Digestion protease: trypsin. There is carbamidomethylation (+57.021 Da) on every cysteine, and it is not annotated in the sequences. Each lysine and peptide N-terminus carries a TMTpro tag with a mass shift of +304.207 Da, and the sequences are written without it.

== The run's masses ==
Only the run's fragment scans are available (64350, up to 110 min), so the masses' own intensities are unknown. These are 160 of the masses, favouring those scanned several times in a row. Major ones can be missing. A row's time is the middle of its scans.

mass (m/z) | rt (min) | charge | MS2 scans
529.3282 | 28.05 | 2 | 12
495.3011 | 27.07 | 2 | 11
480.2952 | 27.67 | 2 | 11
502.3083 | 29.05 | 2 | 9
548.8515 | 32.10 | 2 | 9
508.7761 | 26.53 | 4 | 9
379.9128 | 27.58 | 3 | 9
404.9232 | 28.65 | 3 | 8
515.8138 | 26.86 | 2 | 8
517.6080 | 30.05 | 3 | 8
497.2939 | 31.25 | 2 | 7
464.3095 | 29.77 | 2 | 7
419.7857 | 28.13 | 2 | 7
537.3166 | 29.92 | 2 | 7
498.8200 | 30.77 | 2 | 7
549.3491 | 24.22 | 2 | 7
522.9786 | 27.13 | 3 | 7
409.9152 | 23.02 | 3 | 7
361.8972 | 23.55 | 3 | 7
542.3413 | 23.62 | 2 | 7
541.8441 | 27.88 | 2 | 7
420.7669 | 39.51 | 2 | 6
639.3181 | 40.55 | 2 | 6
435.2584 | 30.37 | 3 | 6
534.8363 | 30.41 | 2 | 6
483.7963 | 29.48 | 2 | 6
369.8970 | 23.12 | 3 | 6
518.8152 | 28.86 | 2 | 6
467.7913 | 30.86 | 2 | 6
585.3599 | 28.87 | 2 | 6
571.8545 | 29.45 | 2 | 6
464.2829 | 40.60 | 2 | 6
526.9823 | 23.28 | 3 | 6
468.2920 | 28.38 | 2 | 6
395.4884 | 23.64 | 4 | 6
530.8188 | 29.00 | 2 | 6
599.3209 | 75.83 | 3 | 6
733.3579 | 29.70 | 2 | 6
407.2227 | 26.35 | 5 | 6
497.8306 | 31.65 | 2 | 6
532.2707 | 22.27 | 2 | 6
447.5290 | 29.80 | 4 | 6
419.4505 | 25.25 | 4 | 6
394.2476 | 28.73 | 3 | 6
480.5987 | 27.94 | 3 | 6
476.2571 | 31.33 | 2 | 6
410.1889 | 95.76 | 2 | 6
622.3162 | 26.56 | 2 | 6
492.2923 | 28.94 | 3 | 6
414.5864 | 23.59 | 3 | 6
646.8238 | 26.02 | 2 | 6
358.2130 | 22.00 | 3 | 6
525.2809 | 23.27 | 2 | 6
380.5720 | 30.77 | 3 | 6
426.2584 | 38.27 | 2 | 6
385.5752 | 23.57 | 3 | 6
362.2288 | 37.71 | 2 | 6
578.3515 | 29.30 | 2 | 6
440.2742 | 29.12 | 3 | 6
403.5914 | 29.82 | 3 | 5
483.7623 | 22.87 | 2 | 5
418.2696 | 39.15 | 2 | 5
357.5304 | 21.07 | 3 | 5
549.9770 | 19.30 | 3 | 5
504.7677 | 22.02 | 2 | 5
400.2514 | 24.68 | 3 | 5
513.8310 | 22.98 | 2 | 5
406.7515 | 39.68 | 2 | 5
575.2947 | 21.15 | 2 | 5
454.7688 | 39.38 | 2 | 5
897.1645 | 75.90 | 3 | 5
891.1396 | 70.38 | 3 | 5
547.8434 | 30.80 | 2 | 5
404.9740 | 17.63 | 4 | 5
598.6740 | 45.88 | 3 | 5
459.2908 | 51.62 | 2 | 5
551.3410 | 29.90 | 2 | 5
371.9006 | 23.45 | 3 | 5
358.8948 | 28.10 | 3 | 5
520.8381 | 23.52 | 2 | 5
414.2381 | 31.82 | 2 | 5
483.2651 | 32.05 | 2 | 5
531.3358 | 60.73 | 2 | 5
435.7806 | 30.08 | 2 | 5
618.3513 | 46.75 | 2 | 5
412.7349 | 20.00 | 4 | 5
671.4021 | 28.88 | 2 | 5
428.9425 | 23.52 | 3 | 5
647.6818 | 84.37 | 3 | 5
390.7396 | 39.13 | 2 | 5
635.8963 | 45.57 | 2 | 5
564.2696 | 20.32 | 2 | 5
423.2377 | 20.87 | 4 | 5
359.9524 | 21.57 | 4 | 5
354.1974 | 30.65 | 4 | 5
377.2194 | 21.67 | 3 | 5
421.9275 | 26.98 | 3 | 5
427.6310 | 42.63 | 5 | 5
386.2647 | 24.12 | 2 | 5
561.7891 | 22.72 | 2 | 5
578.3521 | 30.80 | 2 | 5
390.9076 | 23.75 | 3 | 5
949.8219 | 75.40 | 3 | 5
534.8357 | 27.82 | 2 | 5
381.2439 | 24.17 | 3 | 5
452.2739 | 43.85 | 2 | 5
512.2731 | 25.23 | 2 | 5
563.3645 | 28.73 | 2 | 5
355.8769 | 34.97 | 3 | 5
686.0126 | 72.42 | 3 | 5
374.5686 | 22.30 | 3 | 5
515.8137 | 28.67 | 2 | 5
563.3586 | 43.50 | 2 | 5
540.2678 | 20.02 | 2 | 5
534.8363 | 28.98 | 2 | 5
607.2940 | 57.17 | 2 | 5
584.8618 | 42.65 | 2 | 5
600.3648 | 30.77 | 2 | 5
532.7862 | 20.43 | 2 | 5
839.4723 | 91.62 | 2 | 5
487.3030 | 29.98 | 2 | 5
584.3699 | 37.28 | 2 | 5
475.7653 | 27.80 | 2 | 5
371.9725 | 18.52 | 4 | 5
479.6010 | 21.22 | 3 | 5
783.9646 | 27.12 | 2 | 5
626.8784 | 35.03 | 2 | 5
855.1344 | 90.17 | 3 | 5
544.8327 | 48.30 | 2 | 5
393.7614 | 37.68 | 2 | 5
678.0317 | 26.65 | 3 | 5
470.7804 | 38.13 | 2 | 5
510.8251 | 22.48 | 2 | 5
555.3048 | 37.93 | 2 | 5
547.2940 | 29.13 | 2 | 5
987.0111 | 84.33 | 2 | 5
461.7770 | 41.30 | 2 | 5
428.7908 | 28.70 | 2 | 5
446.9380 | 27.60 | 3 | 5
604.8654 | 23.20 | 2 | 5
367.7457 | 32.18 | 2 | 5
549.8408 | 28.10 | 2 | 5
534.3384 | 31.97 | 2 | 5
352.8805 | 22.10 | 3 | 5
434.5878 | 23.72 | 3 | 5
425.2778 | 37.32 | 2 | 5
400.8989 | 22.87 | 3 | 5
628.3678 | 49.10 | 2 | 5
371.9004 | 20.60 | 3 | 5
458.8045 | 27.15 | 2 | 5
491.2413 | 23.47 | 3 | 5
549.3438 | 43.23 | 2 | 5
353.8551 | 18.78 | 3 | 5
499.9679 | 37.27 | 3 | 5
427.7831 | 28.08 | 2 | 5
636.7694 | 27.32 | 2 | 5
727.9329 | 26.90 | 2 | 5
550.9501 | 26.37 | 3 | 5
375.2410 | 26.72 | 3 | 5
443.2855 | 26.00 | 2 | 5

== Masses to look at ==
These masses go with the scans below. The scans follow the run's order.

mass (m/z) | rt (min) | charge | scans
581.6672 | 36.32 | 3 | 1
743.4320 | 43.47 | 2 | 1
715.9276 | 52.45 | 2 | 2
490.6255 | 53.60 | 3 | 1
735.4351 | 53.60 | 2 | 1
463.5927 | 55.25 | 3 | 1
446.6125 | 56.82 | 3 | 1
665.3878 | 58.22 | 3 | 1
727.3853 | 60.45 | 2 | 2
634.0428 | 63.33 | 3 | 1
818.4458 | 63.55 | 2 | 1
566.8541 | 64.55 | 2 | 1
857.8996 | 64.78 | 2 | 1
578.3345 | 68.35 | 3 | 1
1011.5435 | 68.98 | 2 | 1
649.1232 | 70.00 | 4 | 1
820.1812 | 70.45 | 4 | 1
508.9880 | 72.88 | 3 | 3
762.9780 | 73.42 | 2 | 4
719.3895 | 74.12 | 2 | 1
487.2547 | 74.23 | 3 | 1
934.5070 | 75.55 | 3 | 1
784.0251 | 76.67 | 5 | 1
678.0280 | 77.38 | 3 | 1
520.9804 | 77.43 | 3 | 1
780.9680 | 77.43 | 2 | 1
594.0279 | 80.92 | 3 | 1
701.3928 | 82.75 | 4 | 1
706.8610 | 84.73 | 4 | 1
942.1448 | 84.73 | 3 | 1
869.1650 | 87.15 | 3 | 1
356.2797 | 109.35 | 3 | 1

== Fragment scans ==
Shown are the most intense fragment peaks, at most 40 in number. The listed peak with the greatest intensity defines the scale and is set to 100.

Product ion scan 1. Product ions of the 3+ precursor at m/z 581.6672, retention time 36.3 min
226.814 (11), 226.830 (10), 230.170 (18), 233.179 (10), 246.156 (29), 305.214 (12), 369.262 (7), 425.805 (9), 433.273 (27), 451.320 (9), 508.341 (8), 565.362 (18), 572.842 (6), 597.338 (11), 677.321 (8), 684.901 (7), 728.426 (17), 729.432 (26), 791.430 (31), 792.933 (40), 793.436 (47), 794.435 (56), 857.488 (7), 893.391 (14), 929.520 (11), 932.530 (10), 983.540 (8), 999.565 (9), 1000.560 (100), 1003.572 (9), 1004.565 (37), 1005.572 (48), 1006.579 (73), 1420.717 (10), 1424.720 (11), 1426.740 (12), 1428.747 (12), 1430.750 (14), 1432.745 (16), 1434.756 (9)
Identified fragments:
ion	m/z
y2+ +AR	246.156
y7+	677.321
y9+ +SE	893.391
b1++ +K	369.262
b2++ +I	425.805
b8++	684.901
tag ion	305.214
Leading candidate: KISESASGEAR
Conf.: good

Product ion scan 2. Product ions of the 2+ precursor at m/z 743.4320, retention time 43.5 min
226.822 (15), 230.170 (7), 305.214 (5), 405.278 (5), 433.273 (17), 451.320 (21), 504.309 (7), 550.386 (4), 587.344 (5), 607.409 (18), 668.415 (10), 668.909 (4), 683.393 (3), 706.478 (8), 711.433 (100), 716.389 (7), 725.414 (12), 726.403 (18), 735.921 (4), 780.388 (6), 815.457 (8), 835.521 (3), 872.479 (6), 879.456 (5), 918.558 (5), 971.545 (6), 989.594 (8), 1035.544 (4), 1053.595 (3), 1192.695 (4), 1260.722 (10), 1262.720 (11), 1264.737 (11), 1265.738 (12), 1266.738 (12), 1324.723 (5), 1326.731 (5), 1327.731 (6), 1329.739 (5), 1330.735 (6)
Identified fragments:
ion	m/z
y1+ +K	451.320
y2+ +V	550.386
y3+ +G	607.409
y4+ +V	706.478
y5+ +E	835.521
y7+ +AM[Oxidation]	1053.595
b1+ +Q	433.273
b2+ +A	504.309
b4+ +M[Oxidation]E	780.388
b5+ +V	879.456
b7+ +GV	1035.544
y6-CH4SO+	918.558
y7-CH4SO+	989.594
b3-CH4SO+	587.344
b4-CH4SO+	716.389
b5-CH4SO+	815.457
b6-CH4SO+	872.479
b7-CH4SO+	971.545
a1+	405.278
prec-CH4SO++	711.433
tag ion	305.214
Leading candidate: QAM[Oxidation]EVGVK
Conf.: firm

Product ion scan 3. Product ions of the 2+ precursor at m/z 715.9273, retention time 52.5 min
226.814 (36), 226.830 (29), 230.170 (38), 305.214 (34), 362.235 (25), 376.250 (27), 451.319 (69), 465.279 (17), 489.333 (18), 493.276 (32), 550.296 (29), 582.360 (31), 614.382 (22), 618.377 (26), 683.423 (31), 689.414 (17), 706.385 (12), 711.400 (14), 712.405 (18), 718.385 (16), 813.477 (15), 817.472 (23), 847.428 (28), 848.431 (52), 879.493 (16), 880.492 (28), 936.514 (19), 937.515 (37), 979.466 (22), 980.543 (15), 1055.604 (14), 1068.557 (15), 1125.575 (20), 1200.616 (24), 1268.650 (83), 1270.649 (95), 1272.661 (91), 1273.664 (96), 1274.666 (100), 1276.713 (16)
Identified fragments:
ion	m/z
y1+ +K	451.319
y2+ +Y	614.382
y4+ +AQ	813.477
y6+ +LE	1055.604
b1+ +A	376.250
b2+ +L	489.333
b3+ +E	618.377
b4+ +A	689.414
b5+ +Q	817.472
b6+ +Y	980.543
tag ion	305.214
Leading candidate: ALEAQYK
Conf.: firm
Further peaks fit a co-eluting peptide: GMGPAEMK (2+, m/z 714.89): b2+ 493.276, b3+ 550.296, y2+ 582.360, y3+ 711.400, b5+ 718.385, b6+ 847.428, y5+ 879.493, y6+ 936.514

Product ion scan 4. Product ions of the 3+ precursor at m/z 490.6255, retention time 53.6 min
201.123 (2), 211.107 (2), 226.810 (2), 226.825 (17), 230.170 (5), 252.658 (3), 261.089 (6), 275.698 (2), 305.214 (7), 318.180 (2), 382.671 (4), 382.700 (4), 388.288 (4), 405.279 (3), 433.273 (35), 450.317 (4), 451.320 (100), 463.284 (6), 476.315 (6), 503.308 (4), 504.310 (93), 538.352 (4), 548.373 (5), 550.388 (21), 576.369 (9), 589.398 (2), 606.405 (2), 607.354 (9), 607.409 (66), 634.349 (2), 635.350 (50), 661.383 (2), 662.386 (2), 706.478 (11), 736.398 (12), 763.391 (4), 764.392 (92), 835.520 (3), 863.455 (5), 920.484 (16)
Relative to scan 2, the neutral mass is about 15.99 Da lighter. The peaks in common include that scan's b1+, b2+, y1+, y2+, y3+, y4+ and y5+. Moved by the same mass: that scan's b4+ to 764.392, b5+ to 863.455.
Identified fragments:
ion	m/z
y1+ +K	451.320
y2+ +V	550.388
y2++	275.698
y3+ +G	607.409
y4+ +V	706.478
y5+ +E	835.520
b1+ +Q	433.273
b2+ +A	504.310
b3+ +M	635.350
b4+ +E	764.392
b5+ +V	863.455
b6+ +G	920.484
y3-H2O+	589.398
a1+	405.279
a2+	476.315
a3+	607.354
a4+	736.398
internal ME	261.089
tag ion	305.214
Leading candidate: QAMEVGVK
Conf.: firm

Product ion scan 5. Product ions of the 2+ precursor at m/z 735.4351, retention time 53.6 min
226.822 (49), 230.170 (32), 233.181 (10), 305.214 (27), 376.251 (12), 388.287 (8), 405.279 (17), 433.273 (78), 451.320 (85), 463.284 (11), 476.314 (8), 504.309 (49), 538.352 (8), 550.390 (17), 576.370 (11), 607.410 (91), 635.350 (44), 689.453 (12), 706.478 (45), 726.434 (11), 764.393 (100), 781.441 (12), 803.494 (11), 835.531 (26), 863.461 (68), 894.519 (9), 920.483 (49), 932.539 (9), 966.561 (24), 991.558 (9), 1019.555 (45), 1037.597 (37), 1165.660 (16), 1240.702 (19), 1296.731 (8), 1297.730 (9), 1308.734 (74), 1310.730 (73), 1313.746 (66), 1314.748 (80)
Same neutral mass as scan 4, in a different charge state and at about the same time. Recurring here: that scan's b3+, b4+, b5+, b6+, y1+, y2+, y3+ and y4+.
Identified fragments:
ion	m/z
y1+ +K	451.320
y2+ +V	550.390
y3+ +G	607.410
y4+ +V	706.478
y6+ +ME	966.561
y7+ +A	1037.597
b1+ +Q	433.273
b2+ +A	504.309
b3+ +M	635.350
b4+ +E	764.393
b5+ +V	863.461
b6+ +G	920.483
b7+ +V	1019.555
y4-NH3+	689.453
a1+	405.279
a2+	476.314
a7+	991.558
prec-H2O++	726.434
tag ion	305.214
Leading candidate: QAMEVGVK
Conf.: firm

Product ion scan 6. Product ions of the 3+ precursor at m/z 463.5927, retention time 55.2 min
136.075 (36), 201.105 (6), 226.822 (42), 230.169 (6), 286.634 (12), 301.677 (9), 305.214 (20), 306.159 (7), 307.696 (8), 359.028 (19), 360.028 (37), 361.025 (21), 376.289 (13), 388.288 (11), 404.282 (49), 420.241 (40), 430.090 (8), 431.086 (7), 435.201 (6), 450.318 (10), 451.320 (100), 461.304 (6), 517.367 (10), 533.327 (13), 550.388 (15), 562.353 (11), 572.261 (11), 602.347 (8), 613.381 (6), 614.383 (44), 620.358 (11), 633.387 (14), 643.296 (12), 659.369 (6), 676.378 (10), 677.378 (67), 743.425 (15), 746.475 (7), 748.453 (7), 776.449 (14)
Identified fragments:
ion	m/z
y2+ +MR	306.159
y3+ +E	435.201
y4+ +H	572.261
y4++	286.634
y5+ +A	643.296
b1+ +V	404.282
b3+ +AS	562.353
b4+ +A	633.387
b5+ +L	746.475
a1+	376.289
tag ion	305.214
Leading candidate: VASALAHEMR
Conf.: firm

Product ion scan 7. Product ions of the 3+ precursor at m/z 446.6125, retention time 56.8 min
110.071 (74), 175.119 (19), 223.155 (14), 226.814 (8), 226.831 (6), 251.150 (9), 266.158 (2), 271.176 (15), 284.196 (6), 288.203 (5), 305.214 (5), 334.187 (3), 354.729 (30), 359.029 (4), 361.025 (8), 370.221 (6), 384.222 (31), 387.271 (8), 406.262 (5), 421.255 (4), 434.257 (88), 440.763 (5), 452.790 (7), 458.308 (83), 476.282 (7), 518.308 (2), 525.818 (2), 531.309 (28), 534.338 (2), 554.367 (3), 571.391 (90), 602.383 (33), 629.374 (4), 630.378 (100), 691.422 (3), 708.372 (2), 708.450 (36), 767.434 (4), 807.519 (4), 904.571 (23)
Identified fragments:
ion	m/z
y1+ +R	175.119
y2+ +L	288.203
y3+ +V	387.271
y4+ +A	458.308
y5+ +I	571.391
y6+ +H	708.450
y6++	354.729
y7+ +V	807.519
y8+ +P	904.571
y8++	452.790
b1+ +E	434.257
b2+ +P	531.309
b3+ +V	630.378
b4+ +H	767.434
b4++	384.222
b5++ +I	440.763
b6++ +A	476.282
b7++ +V	525.818
y2-NH3+	271.176
y5-NH3+	554.367
y6-NH3+	691.422
a1+	406.262
a3+	602.383
internal HI-CO	223.155
internal HI	251.150
internal IAV	284.196
internal PVH	334.187
internal VHIA	421.255
internal PVHIA	518.308
immonium H	110.071
tag ion	305.214
Leading candidate: EPVHIAVLR
Conf.: firm

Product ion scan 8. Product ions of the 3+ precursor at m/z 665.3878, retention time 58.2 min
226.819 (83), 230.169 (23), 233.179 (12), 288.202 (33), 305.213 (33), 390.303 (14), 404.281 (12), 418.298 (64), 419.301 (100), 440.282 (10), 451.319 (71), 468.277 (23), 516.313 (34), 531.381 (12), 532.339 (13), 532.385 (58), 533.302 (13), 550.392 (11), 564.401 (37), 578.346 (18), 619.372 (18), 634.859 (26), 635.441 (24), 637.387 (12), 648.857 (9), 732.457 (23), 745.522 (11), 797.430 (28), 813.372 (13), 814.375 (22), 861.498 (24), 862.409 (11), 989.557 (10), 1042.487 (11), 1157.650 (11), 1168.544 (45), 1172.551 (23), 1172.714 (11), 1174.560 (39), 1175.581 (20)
Identified fragments:
ion	m/z
y1+ +K	451.319
y2+ +L	564.401
y3+ +A	635.441
b1+ +V	404.281
b2+ +Q	532.339
b3+ +S	619.372
b4+ +L	732.457
b5+ +E	861.498
b6+ +Q	989.557
tag ion	305.213
Leading candidate: VQSLEQQNQALK
Conf.: firm

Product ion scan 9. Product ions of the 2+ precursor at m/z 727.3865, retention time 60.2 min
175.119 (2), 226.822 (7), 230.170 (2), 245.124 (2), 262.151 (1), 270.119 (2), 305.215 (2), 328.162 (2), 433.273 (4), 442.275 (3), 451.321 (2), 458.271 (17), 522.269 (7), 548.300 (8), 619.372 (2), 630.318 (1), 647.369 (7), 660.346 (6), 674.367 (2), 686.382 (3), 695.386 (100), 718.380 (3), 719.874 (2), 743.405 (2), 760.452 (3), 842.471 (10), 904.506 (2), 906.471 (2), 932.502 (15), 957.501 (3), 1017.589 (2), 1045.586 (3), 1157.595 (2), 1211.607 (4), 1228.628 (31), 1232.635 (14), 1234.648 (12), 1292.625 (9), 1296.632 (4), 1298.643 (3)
Identified fragments:
ion	m/z
y1+ +R	175.119
y2+ +S	262.151
y4+ +LM[Oxidation]	522.269
y8+	906.471
b1+ +Q	433.273
b2+ +D	548.300
b3+ +V	647.369
b4+ +L	760.452
b6+ +GD	932.502
b7+ +L	1045.586
y2-NH3+	245.124
y4-CH4SO+	458.271
y6-CH4SO+	630.318
y7-CH4SO+	743.405
y8-CH4SO+	842.471
y9-CH4SO+	957.501
a3+	619.372
a6+	904.506
a7+	1017.589
prec-CH4SO++	695.386
prec-H2O++	718.380
tag ion	305.215
Leading candidate: QDVLGDLM[Oxidation]SR
Conf.: firm

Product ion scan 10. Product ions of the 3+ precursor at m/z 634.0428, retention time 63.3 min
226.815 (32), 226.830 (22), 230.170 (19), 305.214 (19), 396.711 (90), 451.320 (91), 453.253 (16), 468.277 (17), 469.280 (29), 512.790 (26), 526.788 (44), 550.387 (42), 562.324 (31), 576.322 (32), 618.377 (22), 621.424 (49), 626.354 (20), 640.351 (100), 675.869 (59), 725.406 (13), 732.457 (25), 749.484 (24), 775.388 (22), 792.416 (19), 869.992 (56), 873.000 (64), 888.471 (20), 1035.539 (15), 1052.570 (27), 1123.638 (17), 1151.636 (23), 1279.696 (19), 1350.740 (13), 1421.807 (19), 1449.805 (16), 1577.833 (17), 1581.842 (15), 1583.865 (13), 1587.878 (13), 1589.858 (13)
Identified fragments:
ion	m/z
y1+ +K	451.320
y2+ +V	550.387
y3+ +A	621.424
y4+ +Q	749.484
b4+	792.416
b4++	396.711
b5++ +L	453.253
b6+ +F	1052.570
b6++	526.788
b7+ +V	1151.636
b7++	576.322
b8+ +Q	1279.696
b8++	640.351
b9+ +A	1350.740
b9++	675.869
b10+ +V	1449.805
b10++	725.406
y4-NH3+	732.457
b4-NH3+	775.388
b5-NH3+	888.471
b6-NH3+	1035.539
a7+	1123.638
a10+	1421.807
tag ion	305.214
Leading candidate: SREDLFVQAVK
Conf.: firm

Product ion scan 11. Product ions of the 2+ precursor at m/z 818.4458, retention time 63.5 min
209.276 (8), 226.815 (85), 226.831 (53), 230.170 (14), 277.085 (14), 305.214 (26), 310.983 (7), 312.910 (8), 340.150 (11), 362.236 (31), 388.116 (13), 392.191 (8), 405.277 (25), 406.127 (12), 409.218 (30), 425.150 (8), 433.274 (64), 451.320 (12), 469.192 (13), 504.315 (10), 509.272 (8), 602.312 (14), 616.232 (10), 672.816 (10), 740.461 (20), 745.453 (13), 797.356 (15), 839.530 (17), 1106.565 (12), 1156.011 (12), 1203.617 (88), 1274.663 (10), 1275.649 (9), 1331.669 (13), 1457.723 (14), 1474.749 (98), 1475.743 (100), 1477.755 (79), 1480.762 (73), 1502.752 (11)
Identified fragments:
ion	m/z
y3+ +YAR	409.218
y6+ +CVE	797.356
y9+ +PIV	1106.565
y10+ +P	1203.617
y10++	602.312
y11+ +A	1274.663
b1+ +G	362.236
b2+ +A	433.274
b5+ +PPI	740.461
b6+ +V	839.530
y3-NH3+	392.191
a2+	405.277
tag ion	305.214
Leading candidate: GAPPIVCVEYAR
Conf.: firm

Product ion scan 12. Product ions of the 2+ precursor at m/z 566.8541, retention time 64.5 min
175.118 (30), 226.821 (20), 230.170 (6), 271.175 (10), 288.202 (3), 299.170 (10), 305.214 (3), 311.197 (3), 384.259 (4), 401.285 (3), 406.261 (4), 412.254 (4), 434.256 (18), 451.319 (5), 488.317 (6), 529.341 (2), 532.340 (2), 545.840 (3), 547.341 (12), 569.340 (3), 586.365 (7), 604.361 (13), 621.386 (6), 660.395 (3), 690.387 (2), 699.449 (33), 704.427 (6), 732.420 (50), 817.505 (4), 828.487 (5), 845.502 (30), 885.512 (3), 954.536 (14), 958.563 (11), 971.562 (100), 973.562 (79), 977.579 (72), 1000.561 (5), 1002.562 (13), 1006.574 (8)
Identified fragments:
ion	m/z
y1+ +R	175.118
y2+ +I	288.202
y3+ +L	401.285
y4+ +Q	529.341
y5+ +G	586.365
y6+ +L	699.449
b1+ +E	434.256
b2+ +L	547.341
b3+ +G	604.361
b4+ +Q	732.420
b5+ +L	845.502
y2-NH3+	271.175
y3-NH3+	384.259
y5-NH3+	569.340
a1+	406.261
a4+	704.427
a5+	817.505
internal LGQ	299.170
internal LGQL	412.254
tag ion	305.214
Leading candidate: ELGQLIR
Conf.: firm

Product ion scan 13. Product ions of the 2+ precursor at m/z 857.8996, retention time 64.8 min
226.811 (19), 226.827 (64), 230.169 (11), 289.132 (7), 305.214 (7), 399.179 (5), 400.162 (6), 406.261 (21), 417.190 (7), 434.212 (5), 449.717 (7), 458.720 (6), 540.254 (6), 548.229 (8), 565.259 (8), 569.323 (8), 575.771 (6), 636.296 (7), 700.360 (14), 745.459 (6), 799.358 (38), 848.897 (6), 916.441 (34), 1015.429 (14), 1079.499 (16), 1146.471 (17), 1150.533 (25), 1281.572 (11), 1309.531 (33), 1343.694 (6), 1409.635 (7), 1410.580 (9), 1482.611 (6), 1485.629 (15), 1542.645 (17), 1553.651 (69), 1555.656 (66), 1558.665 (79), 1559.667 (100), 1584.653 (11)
Identified fragments:
ion	m/z
y3+ +QMR	434.212
y4+ +M	565.259
y5+ +A	636.296
y6+ +Y	799.358
y8+ +SE	1015.429
y9+ +M	1146.471
y10+ +Y	1309.531
b1+ +T	406.261
b2+ +Y	569.323
b3+ +M	700.360
b5+ +SE	916.441
b6+ +Y	1079.499
b7+ +A	1150.533
b8+ +M	1281.572
b9+ +Q	1409.635
y2-NH3+	289.132
y3-NH3+	417.190
y4-NH3+	548.229
prec-H2O++	848.897
tag ion	305.214
Leading candidate: TYMSEYAMQMR
Conf.: firm

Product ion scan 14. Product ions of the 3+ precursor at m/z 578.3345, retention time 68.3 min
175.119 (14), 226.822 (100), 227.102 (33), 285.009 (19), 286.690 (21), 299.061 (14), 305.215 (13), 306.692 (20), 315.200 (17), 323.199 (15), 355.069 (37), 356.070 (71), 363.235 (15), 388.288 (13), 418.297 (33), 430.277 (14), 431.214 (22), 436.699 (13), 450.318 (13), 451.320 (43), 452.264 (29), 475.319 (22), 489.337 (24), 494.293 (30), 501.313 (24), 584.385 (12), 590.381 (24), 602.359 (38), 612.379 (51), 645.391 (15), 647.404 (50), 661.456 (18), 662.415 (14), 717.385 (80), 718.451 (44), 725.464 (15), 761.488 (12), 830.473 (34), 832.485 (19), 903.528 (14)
Identified fragments:
ion	m/z
y1+ +R	175.119
y4+ +AAI	430.277
y5+ +A	501.313
y6+ +T	602.359
y7+ +D	717.385
y8+ +L	830.473
b1+ +L	418.297
b2+ +A	489.337
b3+ +T	590.381
b4+ +G	647.404
b6+ +AN	832.485
b7+ +A	903.528
tag ion	305.215
Leading candidate: LATGANALDTAAAIR
Conf.: firm

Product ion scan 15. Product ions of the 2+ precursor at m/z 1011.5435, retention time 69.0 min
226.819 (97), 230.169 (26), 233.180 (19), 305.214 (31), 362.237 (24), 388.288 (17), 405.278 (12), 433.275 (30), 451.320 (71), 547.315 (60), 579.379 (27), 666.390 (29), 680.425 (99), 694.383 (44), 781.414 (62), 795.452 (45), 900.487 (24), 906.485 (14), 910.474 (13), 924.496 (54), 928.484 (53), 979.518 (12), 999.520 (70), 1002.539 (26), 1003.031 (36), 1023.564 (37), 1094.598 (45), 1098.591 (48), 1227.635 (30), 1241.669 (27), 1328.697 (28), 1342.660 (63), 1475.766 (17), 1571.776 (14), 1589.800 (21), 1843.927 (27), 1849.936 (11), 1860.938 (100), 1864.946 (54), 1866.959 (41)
Identified fragments:
ion	m/z
y1+ +K	451.320
y2+ +Q	579.379
y3+ +T	680.425
y4+ +D	795.452
y5+ +E	924.496
y6+ +V	1023.564
y7+ +A	1094.598
y8+ +F	1241.669
y9+ +S	1328.697
y10+ +F	1475.766
y11+ +N	1589.800
b1+ +G	362.237
b2+ +A	433.275
b3+ +N	547.315
b4+ +F	694.383
b5+ +S	781.414
b6+ +F	928.484
b7+ +A	999.520
b8+ +V	1098.591
b9+ +E	1227.635
b10+ +D	1342.660
b12+ +TQ	1571.776
y5-H2O+	906.485
b6-H2O+	910.474
a2+	405.278
a4+	666.390
a6+	900.487
prec-H2O++	1002.539
prec-NH3++	1003.031
tag ion	305.214
Leading candidate: GANFSFAVEDTQK
Conf.: firm

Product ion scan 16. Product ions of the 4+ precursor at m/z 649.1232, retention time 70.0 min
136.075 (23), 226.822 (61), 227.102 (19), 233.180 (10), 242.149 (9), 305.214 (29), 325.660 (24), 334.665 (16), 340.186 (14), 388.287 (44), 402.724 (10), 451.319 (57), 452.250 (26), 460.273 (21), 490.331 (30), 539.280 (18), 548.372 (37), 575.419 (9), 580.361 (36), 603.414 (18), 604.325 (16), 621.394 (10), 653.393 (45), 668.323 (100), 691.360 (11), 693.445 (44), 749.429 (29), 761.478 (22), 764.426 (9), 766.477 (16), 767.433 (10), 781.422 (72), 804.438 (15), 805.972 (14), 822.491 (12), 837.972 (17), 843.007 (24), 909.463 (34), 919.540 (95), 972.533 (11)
Identified fragments:
ion	m/z
y1+ +K	451.319
y2+ +E	580.361
y3+ +L	693.445
y4+ +E	822.491
y5+ +P	919.540
y5++	460.273
y8++ +GKI	761.478
y9++ +Y	843.007
b1+ +M[Oxidation]	452.250
b2+ +S	539.280
b3+ +E	668.323
b5+ +LQ	909.463
b9++	837.972
b3-CH4SO+	604.325
internal PE	227.102
internal LQ	242.149
internal IPE	340.186
internal GK	490.331
internal GKI	603.414
internal YGK	653.393
internal YGKI	766.477
immonium Y	136.075
tag ion	305.214
Leading candidate: M[Oxidation]SELQYGKIPELEK
Conf.: firm

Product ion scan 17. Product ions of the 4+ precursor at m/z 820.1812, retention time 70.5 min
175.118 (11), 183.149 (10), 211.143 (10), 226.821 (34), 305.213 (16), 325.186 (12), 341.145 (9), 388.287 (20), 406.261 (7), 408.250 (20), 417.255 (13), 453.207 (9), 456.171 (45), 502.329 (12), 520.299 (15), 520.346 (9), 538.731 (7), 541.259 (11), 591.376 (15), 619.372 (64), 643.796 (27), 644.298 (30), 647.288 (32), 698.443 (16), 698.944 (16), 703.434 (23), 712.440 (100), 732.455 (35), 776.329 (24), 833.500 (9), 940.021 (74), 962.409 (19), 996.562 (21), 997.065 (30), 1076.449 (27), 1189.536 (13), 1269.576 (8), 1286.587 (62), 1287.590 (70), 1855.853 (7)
Identified fragments:
ion	m/z
y1+ +R	175.118
y3+ +YD	453.207
y5+ +GH	647.288
y6+ +E	776.329
y7+ +W	962.409
y8+ +N	1076.449
y8++	538.731
y9+ +L	1189.536
y10+ +P	1286.587
y10++	643.796
b1+ +T	406.261
b3+ +GG	520.299
b4+ +V	619.372
b5+ +L	732.455
b6+ +T	833.500
b9++ +ASK	712.440
b13++	940.021
b14++ +I	996.562
b9-H2O++	703.434
a4+	591.376
internal IP-CO	183.149
internal IP	211.143
internal PLN	325.186
internal PEN	341.145
internal PEND	456.171
tag ion	305.213
y10++ M+1	644.298
b14++ M+1	997.065
y10+ M+1	1287.590
Leading candidate: TGGVLTASKPENDIPLNWEGHYDR
Conf.: firm

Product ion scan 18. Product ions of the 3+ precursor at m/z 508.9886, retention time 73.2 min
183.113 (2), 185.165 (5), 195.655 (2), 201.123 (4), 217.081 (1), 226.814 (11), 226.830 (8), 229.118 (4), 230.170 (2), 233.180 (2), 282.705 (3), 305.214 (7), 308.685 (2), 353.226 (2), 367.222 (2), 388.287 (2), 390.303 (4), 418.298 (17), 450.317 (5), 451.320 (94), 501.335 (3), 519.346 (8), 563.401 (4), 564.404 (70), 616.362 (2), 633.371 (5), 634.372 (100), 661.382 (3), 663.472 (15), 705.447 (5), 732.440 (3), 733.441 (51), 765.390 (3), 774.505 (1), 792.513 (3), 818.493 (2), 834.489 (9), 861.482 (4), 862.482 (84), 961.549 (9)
Identified fragments:
ion	m/z
y1+ +K	451.320
y2+ +L	564.404
y2++	282.705
y3+ +V	663.472
y4+ +E	792.513
b1+ +I	418.298
b2+ +T	519.346
b3+ +D	634.372
b4+ +V	733.441
b5+ +E	862.482
b6+ +V	961.549
y4-H2O+	774.505
b2-H2O+	501.335
b3-H2O+	616.362
a1+	390.303
a4+	705.447
a5+	834.489
internal VE-CO	201.123
internal TD	217.081
internal VE	229.118
tag ion	305.214
Leading candidate: ITDVEVLK
Conf.: firm

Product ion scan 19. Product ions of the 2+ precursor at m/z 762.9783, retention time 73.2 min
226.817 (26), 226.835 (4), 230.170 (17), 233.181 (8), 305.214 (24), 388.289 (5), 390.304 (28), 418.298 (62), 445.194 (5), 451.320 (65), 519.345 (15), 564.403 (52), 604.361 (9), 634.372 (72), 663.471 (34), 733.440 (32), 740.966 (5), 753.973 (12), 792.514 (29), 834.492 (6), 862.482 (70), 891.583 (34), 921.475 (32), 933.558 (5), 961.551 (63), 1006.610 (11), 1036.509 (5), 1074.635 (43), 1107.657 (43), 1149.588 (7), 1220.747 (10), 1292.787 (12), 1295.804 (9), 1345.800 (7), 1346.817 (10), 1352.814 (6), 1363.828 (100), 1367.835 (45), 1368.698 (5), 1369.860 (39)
The same neutral mass as scan 18, in a different charge state and at about the same time. Shared peaks include scan 18's b3+, b4+, b5+, b6+, y1+, y2+, y3+ and y4+.
Identified fragments:
ion	m/z
y1+ +K	451.320
y2+ +L	564.403
y3+ +V	663.471
y4+ +E	792.514
y5+ +V	891.583
y6+ +D	1006.610
y7+ +T	1107.657
b1+ +I	418.298
b2+ +T	519.345
b3+ +D	634.372
b4+ +V	733.440
b5+ +E	862.482
b6+ +V	961.551
b7+ +L	1074.635
a1+	390.304
a5+	834.492
a6+	933.558
prec-H2O++	753.973
internal TDVE	445.194
tag ion	305.214
Leading candidate: ITDVEVLK
Conf.: firm

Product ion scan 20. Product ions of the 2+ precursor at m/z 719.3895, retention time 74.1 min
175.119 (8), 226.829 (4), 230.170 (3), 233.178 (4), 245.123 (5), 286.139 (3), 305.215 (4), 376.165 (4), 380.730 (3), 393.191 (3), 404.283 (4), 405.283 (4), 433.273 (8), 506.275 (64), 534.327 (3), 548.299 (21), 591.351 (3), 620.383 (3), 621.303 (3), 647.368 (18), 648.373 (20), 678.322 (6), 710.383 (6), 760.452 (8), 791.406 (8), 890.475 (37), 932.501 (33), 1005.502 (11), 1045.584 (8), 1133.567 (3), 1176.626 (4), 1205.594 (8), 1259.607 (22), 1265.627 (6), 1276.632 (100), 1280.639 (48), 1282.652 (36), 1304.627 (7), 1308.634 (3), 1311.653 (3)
Against scan 9, this peptide measures about 15.99 Da lighter. Recurring here: that scan's b1+, b2+, b3+, b4+, b6+, b7+ and y1+. Shifted by that mass: scan 9's y4+ to 506.275, y8+ to 890.475.
Identified fragments:
ion	m/z
y1+ +R	175.119
y3+ +MS	393.191
y4+ +L	506.275
y5+ +D	621.303
y6+ +G	678.322
y7+ +L	791.406
y8+ +V	890.475
y9+ +D	1005.502
b1+ +Q	433.273
b2+ +D	548.299
b3+ +V	647.368
b4+ +L	760.452
b6+ +GD	932.501
b7+ +L	1045.584
b8+ +M	1176.626
y2-NH3+	245.123
y3-NH3+	376.165
prec-H2O++	710.383
internal LGD	286.139
tag ion	305.215
Leading candidate: QDVLGDLMSR
Conf.: firm

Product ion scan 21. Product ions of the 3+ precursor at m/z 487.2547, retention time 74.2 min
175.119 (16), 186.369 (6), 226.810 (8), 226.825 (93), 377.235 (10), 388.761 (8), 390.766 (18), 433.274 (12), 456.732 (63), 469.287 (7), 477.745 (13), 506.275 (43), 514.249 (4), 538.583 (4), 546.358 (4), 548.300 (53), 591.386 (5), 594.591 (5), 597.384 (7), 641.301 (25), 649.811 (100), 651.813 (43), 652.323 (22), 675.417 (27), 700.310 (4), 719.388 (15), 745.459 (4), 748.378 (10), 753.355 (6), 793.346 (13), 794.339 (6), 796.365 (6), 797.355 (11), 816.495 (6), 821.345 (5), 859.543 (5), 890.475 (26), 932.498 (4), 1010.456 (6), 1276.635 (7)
Relative to scan 20, this peptide measures about 21.98 Da heavier. Recurring here: that scan's b1+, b2+, y1+ and y4+. Moved by the same mass: that scan's y6+ to 700.310.
Identified fragments:
ion	m/z
y1+ +R	175.119
y4+ +LMS	506.275
y6+ +GD[Cation:Na]	700.310
y8++ +VL	456.732
y9++ +D	514.249
b1+ +Q	433.274
b2+ +D	548.300
y7-NH3+	796.365
y9-NH3+	1010.456
Leading candidate: QDVLGDLMSR + a sodium ion in place of a proton (+21.982 Da) (site open)
Conf.: good

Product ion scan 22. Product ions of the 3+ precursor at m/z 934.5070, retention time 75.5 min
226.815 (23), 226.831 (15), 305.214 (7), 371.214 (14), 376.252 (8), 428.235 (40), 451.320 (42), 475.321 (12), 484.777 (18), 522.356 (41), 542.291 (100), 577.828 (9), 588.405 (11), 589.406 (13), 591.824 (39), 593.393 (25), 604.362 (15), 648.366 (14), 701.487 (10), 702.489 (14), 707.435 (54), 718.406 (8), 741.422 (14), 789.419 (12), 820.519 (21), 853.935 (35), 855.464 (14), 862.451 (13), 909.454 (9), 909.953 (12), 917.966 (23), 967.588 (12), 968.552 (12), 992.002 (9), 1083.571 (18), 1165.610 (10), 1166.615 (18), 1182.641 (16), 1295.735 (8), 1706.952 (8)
Identified fragments:
ion	m/z
y1+ +K	451.320
y2+ +A	522.356
y3+ +A	593.393
y4+ +N	707.435
y5+ +I	820.519
y6+ +F	967.588
b2+ +LG	475.321
b3+ +E	604.362
b4+ +H	741.422
b4++	371.214
b5+ +N	855.464
b5++	428.235
b6+ +I	968.552
b6++	484.777
b7+ +D	1083.571
b7++	542.291
b8+ +V	1182.641
b8++	591.824
b9+ +L	1295.735
b9++	648.366
b12++ +E[Dehydrated]GN	789.419
b13++ +E	853.935
b14++ +Q	917.966
b8-NH3+	1165.610
b14-NH3++	909.454
tag ion	305.214
b14-NH3++ M+1	909.953
Leading candidate: LGEHNIDVLE[Dehydrated]GNEQFINAAK
Conf.: fair
Other contenders: LGEHNIDVLEGNE[Dehydrated]QFINAAK - speculative

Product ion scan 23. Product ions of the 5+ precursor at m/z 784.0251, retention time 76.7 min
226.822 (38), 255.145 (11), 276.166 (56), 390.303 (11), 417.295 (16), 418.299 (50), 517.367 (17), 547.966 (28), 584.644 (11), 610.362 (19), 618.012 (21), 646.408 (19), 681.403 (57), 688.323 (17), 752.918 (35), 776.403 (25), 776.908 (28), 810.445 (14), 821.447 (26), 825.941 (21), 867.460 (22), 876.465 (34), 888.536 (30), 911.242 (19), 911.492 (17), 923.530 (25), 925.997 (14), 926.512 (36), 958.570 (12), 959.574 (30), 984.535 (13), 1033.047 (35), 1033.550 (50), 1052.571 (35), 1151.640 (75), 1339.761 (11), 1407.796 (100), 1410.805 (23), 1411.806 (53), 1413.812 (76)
Identified fragments:
ion	m/z
y2+ +TR	276.166
y6+	688.323
y11++	752.918
y12++ +H	821.447
y12+++	547.966
y14++ +PL	926.512
y14+++	618.012
b1+ +L	418.299
b12++	776.403
b13++ +V	825.941
b14++ +T	876.465
b15++ +V	925.997
b17++ +VD	1033.047
b14-H2O++	867.460
a1+	390.303
b12++ M+1	776.908
b17++ M+1	1033.550
Leading candidate: LGERDNISFGTGVTVVDPLHGDIVKPAEDTR
Conf.: good
Further peaks fit a co-eluting peptide: IVELEAPQLPR (2+, m/z 784.97): b2+ 517.367, y5+ 610.362, b3+ 646.408, y6+ 681.403, y7+ 810.445, b5+ 888.536, y8+ 923.530, b6+ 959.574, y9+ 1052.571, y10+ 1151.640

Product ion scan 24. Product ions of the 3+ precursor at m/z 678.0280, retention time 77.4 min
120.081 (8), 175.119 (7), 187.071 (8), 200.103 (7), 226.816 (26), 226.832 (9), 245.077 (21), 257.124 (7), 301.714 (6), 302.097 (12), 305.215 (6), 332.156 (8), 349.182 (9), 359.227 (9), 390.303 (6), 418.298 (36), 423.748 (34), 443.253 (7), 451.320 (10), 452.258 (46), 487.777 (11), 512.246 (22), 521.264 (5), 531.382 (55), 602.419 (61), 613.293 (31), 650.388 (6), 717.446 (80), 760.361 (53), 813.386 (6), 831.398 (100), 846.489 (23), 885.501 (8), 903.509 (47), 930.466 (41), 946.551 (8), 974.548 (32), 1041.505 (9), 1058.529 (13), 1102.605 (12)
Identified fragments:
ion	m/z
y1+ +R	175.119
y3+ +SS	349.182
y4+ +Y	512.246
y5+ +T	613.293
y6+ +F	760.361
y7+ +A	831.398
y8+ +V	930.466
y9+ +Q	1058.529
b1+ +L	418.298
b2+ +L	531.382
b3+ +A	602.419
b4+ +D	717.446
b5+ +E	846.489
b6+ +G	903.509
b7+ +A	974.548
b8+ +Q	1102.605
y3-NH3+	332.156
y7-H2O+	813.386
y9-NH3+	1041.505
b6-H2O+	885.501
a1+	390.303
a7+	946.551
internal AD	187.071
internal AQ	200.103
internal DE	245.077
internal GAQ	257.124
internal DEG	302.097
immonium F	120.081
tag ion	305.215
Leading candidate: LLADEGAQVAFTYSSR
Conf.: firm

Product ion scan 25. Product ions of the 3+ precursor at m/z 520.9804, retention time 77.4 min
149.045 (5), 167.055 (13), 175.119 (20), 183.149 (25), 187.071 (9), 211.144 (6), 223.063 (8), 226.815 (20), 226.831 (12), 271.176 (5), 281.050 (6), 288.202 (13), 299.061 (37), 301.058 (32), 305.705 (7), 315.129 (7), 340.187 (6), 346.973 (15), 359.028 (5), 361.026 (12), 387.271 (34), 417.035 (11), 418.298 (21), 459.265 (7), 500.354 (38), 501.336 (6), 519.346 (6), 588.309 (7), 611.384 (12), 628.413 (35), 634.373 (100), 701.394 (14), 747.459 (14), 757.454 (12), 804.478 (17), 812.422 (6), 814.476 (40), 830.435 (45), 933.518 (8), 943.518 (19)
Identified fragments:
ion	m/z
y1+ +R	175.119
y2+ +I	288.202
y3+ +V	387.271
y4+ +I	500.354
y5+ +Q	628.413
y6+ +E	757.454
y7+ +G	814.476
b1+ +I	418.298
b2+ +T	519.346
b3+ +D	634.373
b4+ +L	747.459
b5+ +G	804.478
b6+ +E	933.518
y2-NH3+	271.176
y5-NH3+	611.384
b2-H2O+	501.336
internal GE	187.071
internal GEQ	315.129
Leading candidate: ITDLGEQIVIR
Conf.: firm

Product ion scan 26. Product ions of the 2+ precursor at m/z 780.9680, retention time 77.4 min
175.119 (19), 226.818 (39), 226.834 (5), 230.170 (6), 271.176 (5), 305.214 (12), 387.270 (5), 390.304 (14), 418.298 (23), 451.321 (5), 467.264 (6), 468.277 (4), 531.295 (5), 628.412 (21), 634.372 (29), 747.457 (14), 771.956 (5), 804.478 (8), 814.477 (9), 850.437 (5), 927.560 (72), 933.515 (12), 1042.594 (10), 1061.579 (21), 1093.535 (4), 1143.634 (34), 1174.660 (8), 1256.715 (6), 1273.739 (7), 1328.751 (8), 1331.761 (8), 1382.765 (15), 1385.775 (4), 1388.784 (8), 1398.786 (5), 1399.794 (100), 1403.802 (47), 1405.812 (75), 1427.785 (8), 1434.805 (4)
Same neutral mass as scan 25, at another charge and at about the same time. Shared peaks include that scan's b3+, b4+, b5+, b6+, y1+, y3+, y5+ and y7+.
Identified fragments:
ion	m/z
y1+ +R	175.119
y3+ +VI	387.270
y5+ +QI	628.412
y7+ +GE	814.477
y8+ +L	927.560
y9+ +D	1042.594
y10+ +T	1143.634
b1+ +I	418.298
b3+ +TD	634.372
b4+ +L	747.457
b5+ +G	804.478
b6+ +E	933.515
b7+ +Q	1061.579
b8+ +I	1174.660
b9+ +V	1273.739
y2-NH3+	271.176
b9-NH3+	1256.715
a1+	390.304
prec-H2O++	771.956
tag ion	305.214
Leading candidate: ITDLGEQIVIR
Conf.: firm

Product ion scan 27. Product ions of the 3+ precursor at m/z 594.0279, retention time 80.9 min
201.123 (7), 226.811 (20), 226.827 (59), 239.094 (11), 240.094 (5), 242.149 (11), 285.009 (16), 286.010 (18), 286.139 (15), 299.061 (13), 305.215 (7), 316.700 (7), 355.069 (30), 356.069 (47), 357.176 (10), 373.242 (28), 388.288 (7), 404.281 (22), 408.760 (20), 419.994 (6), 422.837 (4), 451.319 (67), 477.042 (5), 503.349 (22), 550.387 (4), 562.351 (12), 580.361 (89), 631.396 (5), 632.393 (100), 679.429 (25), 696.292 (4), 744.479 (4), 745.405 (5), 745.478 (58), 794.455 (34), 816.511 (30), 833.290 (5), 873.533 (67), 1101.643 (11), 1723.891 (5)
Identified fragments:
ion	m/z
y1+ +K	451.319
y2+ +E	580.361
y3+ +V	679.429
y4+ +D	794.455
b1+ +V	404.281
b2+ +V	503.349
b3+ +E	632.393
b4+ +L	745.478
b5+ +A	816.511
b6+ +G	873.533
b8+ +LD	1101.643
y2-H2O+	562.351
internal LAG	242.149
internal GLD	286.139
internal AGLD	357.176
tag ion	305.215
Leading candidate: VVELAGLDVEK
Conf.: firm

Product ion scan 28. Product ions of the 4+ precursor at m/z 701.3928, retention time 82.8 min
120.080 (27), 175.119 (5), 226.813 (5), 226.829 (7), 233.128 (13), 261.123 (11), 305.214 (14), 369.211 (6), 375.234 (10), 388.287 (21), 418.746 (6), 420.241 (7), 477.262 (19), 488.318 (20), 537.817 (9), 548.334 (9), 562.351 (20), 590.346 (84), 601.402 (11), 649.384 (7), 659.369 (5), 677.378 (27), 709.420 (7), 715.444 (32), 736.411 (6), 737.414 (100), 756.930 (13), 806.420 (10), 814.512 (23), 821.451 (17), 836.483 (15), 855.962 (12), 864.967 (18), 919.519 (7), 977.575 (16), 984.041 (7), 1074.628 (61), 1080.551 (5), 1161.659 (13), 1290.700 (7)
Identified fragments:
ion	m/z
y1+ +R	175.119
y3+ +VT	375.234
y4+ +I	488.318
y5+ +L	601.402
y6+ +N	715.444
y7+ +V	814.512
y8+ +Y	977.575
y9+ +P	1074.628
y9++	537.817
y10+ +S	1161.659
y11+ +E	1290.700
y13++ +DK	919.519
y14++ +E	984.041
b1+ +D	420.241
b2+ +G	477.262
b3+ +I	590.346
b4+ +F	737.414
b5+ +V	836.483
b7+ +ED	1080.551
b8++ +K	756.930
b9++ +E	821.451
b10++ +S	864.967
b10-H2O++	855.962
a3+	562.351
a4+	709.420
internal PY-CO	233.128
internal PY	261.123
internal DK	548.334
internal KES	649.384
internal EDK-H2O	659.369
internal EDK	677.378
internal EDKE	806.420
immonium F	120.080
tag ion	305.214
Leading candidate: DGIFVEDKESPYVNLIVTR
Conf.: firm

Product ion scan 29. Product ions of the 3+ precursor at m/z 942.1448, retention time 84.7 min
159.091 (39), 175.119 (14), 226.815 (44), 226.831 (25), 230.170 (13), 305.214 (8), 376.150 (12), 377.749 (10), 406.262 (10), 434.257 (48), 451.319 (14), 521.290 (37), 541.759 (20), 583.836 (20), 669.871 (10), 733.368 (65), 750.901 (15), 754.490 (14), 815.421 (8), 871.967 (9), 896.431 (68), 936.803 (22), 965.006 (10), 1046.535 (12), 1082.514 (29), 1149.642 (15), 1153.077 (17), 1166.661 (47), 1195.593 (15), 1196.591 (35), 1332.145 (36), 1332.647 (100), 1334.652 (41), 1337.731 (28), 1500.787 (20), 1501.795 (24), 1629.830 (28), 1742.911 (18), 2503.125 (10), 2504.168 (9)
Identified fragments:
ion	m/z
y1+ +R	175.119
y3+ +FK	754.490
y3++	377.749
y6+ +PWE	1166.661
y6++	583.836
y8+ +GN	1337.731
y9+ +Y	1500.787
y9++	750.901
y10+ +E	1629.830
y10++	815.421
y11+ +L	1742.911
y11++	871.967
y12++ +W	965.006
y13++ +Y	1046.535
b1+ +E	434.257
b2+ +S	521.290
b4+ +PD	733.368
b5+ +Y	896.431
b6+ +W	1082.514
b7+ +L	1195.593
y6-NH3+	1149.642
a1+	406.262
internal PDY	376.150
immonium W	159.091
tag ion	305.214
y9+ M+1	1501.795
Leading candidate: ESPDYWLEYGNPWEFKR
Conf.: firm

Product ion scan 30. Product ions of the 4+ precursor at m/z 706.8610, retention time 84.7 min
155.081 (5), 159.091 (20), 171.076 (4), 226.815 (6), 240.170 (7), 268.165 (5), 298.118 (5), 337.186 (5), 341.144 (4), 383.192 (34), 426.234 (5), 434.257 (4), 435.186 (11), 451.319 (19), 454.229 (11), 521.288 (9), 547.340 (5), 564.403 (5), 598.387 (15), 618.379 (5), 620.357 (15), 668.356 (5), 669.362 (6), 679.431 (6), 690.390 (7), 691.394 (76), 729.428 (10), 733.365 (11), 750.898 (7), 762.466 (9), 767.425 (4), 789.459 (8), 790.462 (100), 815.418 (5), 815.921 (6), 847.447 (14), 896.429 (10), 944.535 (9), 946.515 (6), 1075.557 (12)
Same neutral mass as scan 29, in a different charge state and at about the same time. Shared peaks include that scan's b1+, b2+, b4+, b5+, y9++ and y10++.
Identified fragments:
ion	m/z
y8++	669.362
y9++ +Y	750.898
y10++ +E	815.418
b1+ +E	434.257
b2+ +S	521.288
b4+ +PD	733.365
b5+ +Y	896.429
immonium W	159.091
y10++ M+1	815.921
Leading candidate: ESPDYWLEYGNPWEFKR
Conf.: good
Further peaks fit a co-eluting peptide: ELANDVEWQMFK (3+, m/z 706.71): y1+ 451.319, b2+ 547.340, y2+ 598.387, b3+ 618.379, y3+ 729.428, b5+ 847.447, b6+ 946.515, b7+ 1075.557

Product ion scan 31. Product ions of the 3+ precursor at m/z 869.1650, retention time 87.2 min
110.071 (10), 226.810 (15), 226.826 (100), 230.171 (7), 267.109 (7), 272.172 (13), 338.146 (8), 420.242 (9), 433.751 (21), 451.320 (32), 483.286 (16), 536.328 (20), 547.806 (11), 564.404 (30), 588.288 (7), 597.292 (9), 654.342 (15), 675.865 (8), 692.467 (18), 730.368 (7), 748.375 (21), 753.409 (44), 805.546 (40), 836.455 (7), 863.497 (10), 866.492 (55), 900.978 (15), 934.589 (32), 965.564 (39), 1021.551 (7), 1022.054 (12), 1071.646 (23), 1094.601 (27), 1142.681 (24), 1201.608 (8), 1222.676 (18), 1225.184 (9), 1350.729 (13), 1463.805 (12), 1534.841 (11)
Identified fragments:
ion	m/z
y1+ +K	451.320
y2+ +L	564.404
y3+ +Q	692.467
y4+ +L	805.546
y5+ +E	934.589
y6+ +H	1071.646
y6++	536.328
y7+ +A	1142.681
b3+ +GYE	654.342
b4+ +V	753.409
b5+ +I	866.492
b6+ +V	965.564
b7+ +E	1094.601
b8+ +Q	1222.676
b9+ +Q	1350.729
b10+ +I	1463.805
b11+ +A	1534.841
b12++ +H	836.455
b13++ +E	900.978
b15++ +LQ	1021.551
prec-NH3+++	863.497
internal HE	267.109
internal AHE	338.146
immonium H	110.071
b15++ M+1	1022.054
Leading candidate: GYEVIVEQQIAHELQLK
Conf.: firm

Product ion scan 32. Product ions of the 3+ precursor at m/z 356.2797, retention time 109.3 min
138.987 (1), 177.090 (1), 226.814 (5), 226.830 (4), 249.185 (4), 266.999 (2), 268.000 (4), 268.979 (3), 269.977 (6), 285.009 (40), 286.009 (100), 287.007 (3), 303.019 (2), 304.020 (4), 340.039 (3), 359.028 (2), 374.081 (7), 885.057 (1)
Identified fragments: no ion series assigned
Leading candidate: unknown

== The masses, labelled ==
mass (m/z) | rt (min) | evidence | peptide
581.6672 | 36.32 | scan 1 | KISESASGEAR
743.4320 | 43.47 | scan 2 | QAM[Oxidation]EVGVK
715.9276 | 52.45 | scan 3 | ALEAQYK
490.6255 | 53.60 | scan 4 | QAMEVGVK
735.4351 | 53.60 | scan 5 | QAMEVGVK
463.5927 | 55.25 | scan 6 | VASALAHEMR
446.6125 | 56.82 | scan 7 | EPVHIAVLR
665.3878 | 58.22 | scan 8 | VQSLEQQNQALK
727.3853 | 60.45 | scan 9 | QDVLGDLM[Oxidation]SR
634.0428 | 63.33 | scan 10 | SREDLFVQAVK
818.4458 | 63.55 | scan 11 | GAPPIVCVEYAR
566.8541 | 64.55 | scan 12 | ELGQLIR
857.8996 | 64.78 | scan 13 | TYMSEYAMQMR
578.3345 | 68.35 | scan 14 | LATGANALDTAAAIR
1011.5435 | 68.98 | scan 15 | GANFSFAVEDTQK
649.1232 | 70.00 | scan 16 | M[Oxidation]SELQYGKIPELEK
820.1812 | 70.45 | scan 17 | TGGVLTASKPENDIPLNWEGHYDR
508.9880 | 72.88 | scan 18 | ITDVEVLK
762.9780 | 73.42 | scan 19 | ITDVEVLK
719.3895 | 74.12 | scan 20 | QDVLGDLMSR
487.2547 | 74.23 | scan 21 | QDVLGDLMSR with a sodium ion in place of a proton (+21.982 Da); the site is not settled
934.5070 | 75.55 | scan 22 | LGEHNIDVLE[Dehydrated]GNEQFINAAK (site uncertain)
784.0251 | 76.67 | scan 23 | LGERDNISFGTGVTVVDPLHGDIVKPAEDTR
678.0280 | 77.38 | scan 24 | LLADEGAQVAFTYSSR
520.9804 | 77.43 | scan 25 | ITDLGEQIVIR
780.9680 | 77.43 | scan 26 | ITDLGEQIVIR
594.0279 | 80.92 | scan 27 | VVELAGLDVEK
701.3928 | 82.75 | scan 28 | DGIFVEDKESPYVNLIVTR
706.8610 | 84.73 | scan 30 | ESPDYWLEYGNPWEFKR
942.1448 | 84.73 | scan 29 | ESPDYWLEYGNPWEFKR
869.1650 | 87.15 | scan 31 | GYEVIVEQQIAHELQLK
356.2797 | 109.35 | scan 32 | unknown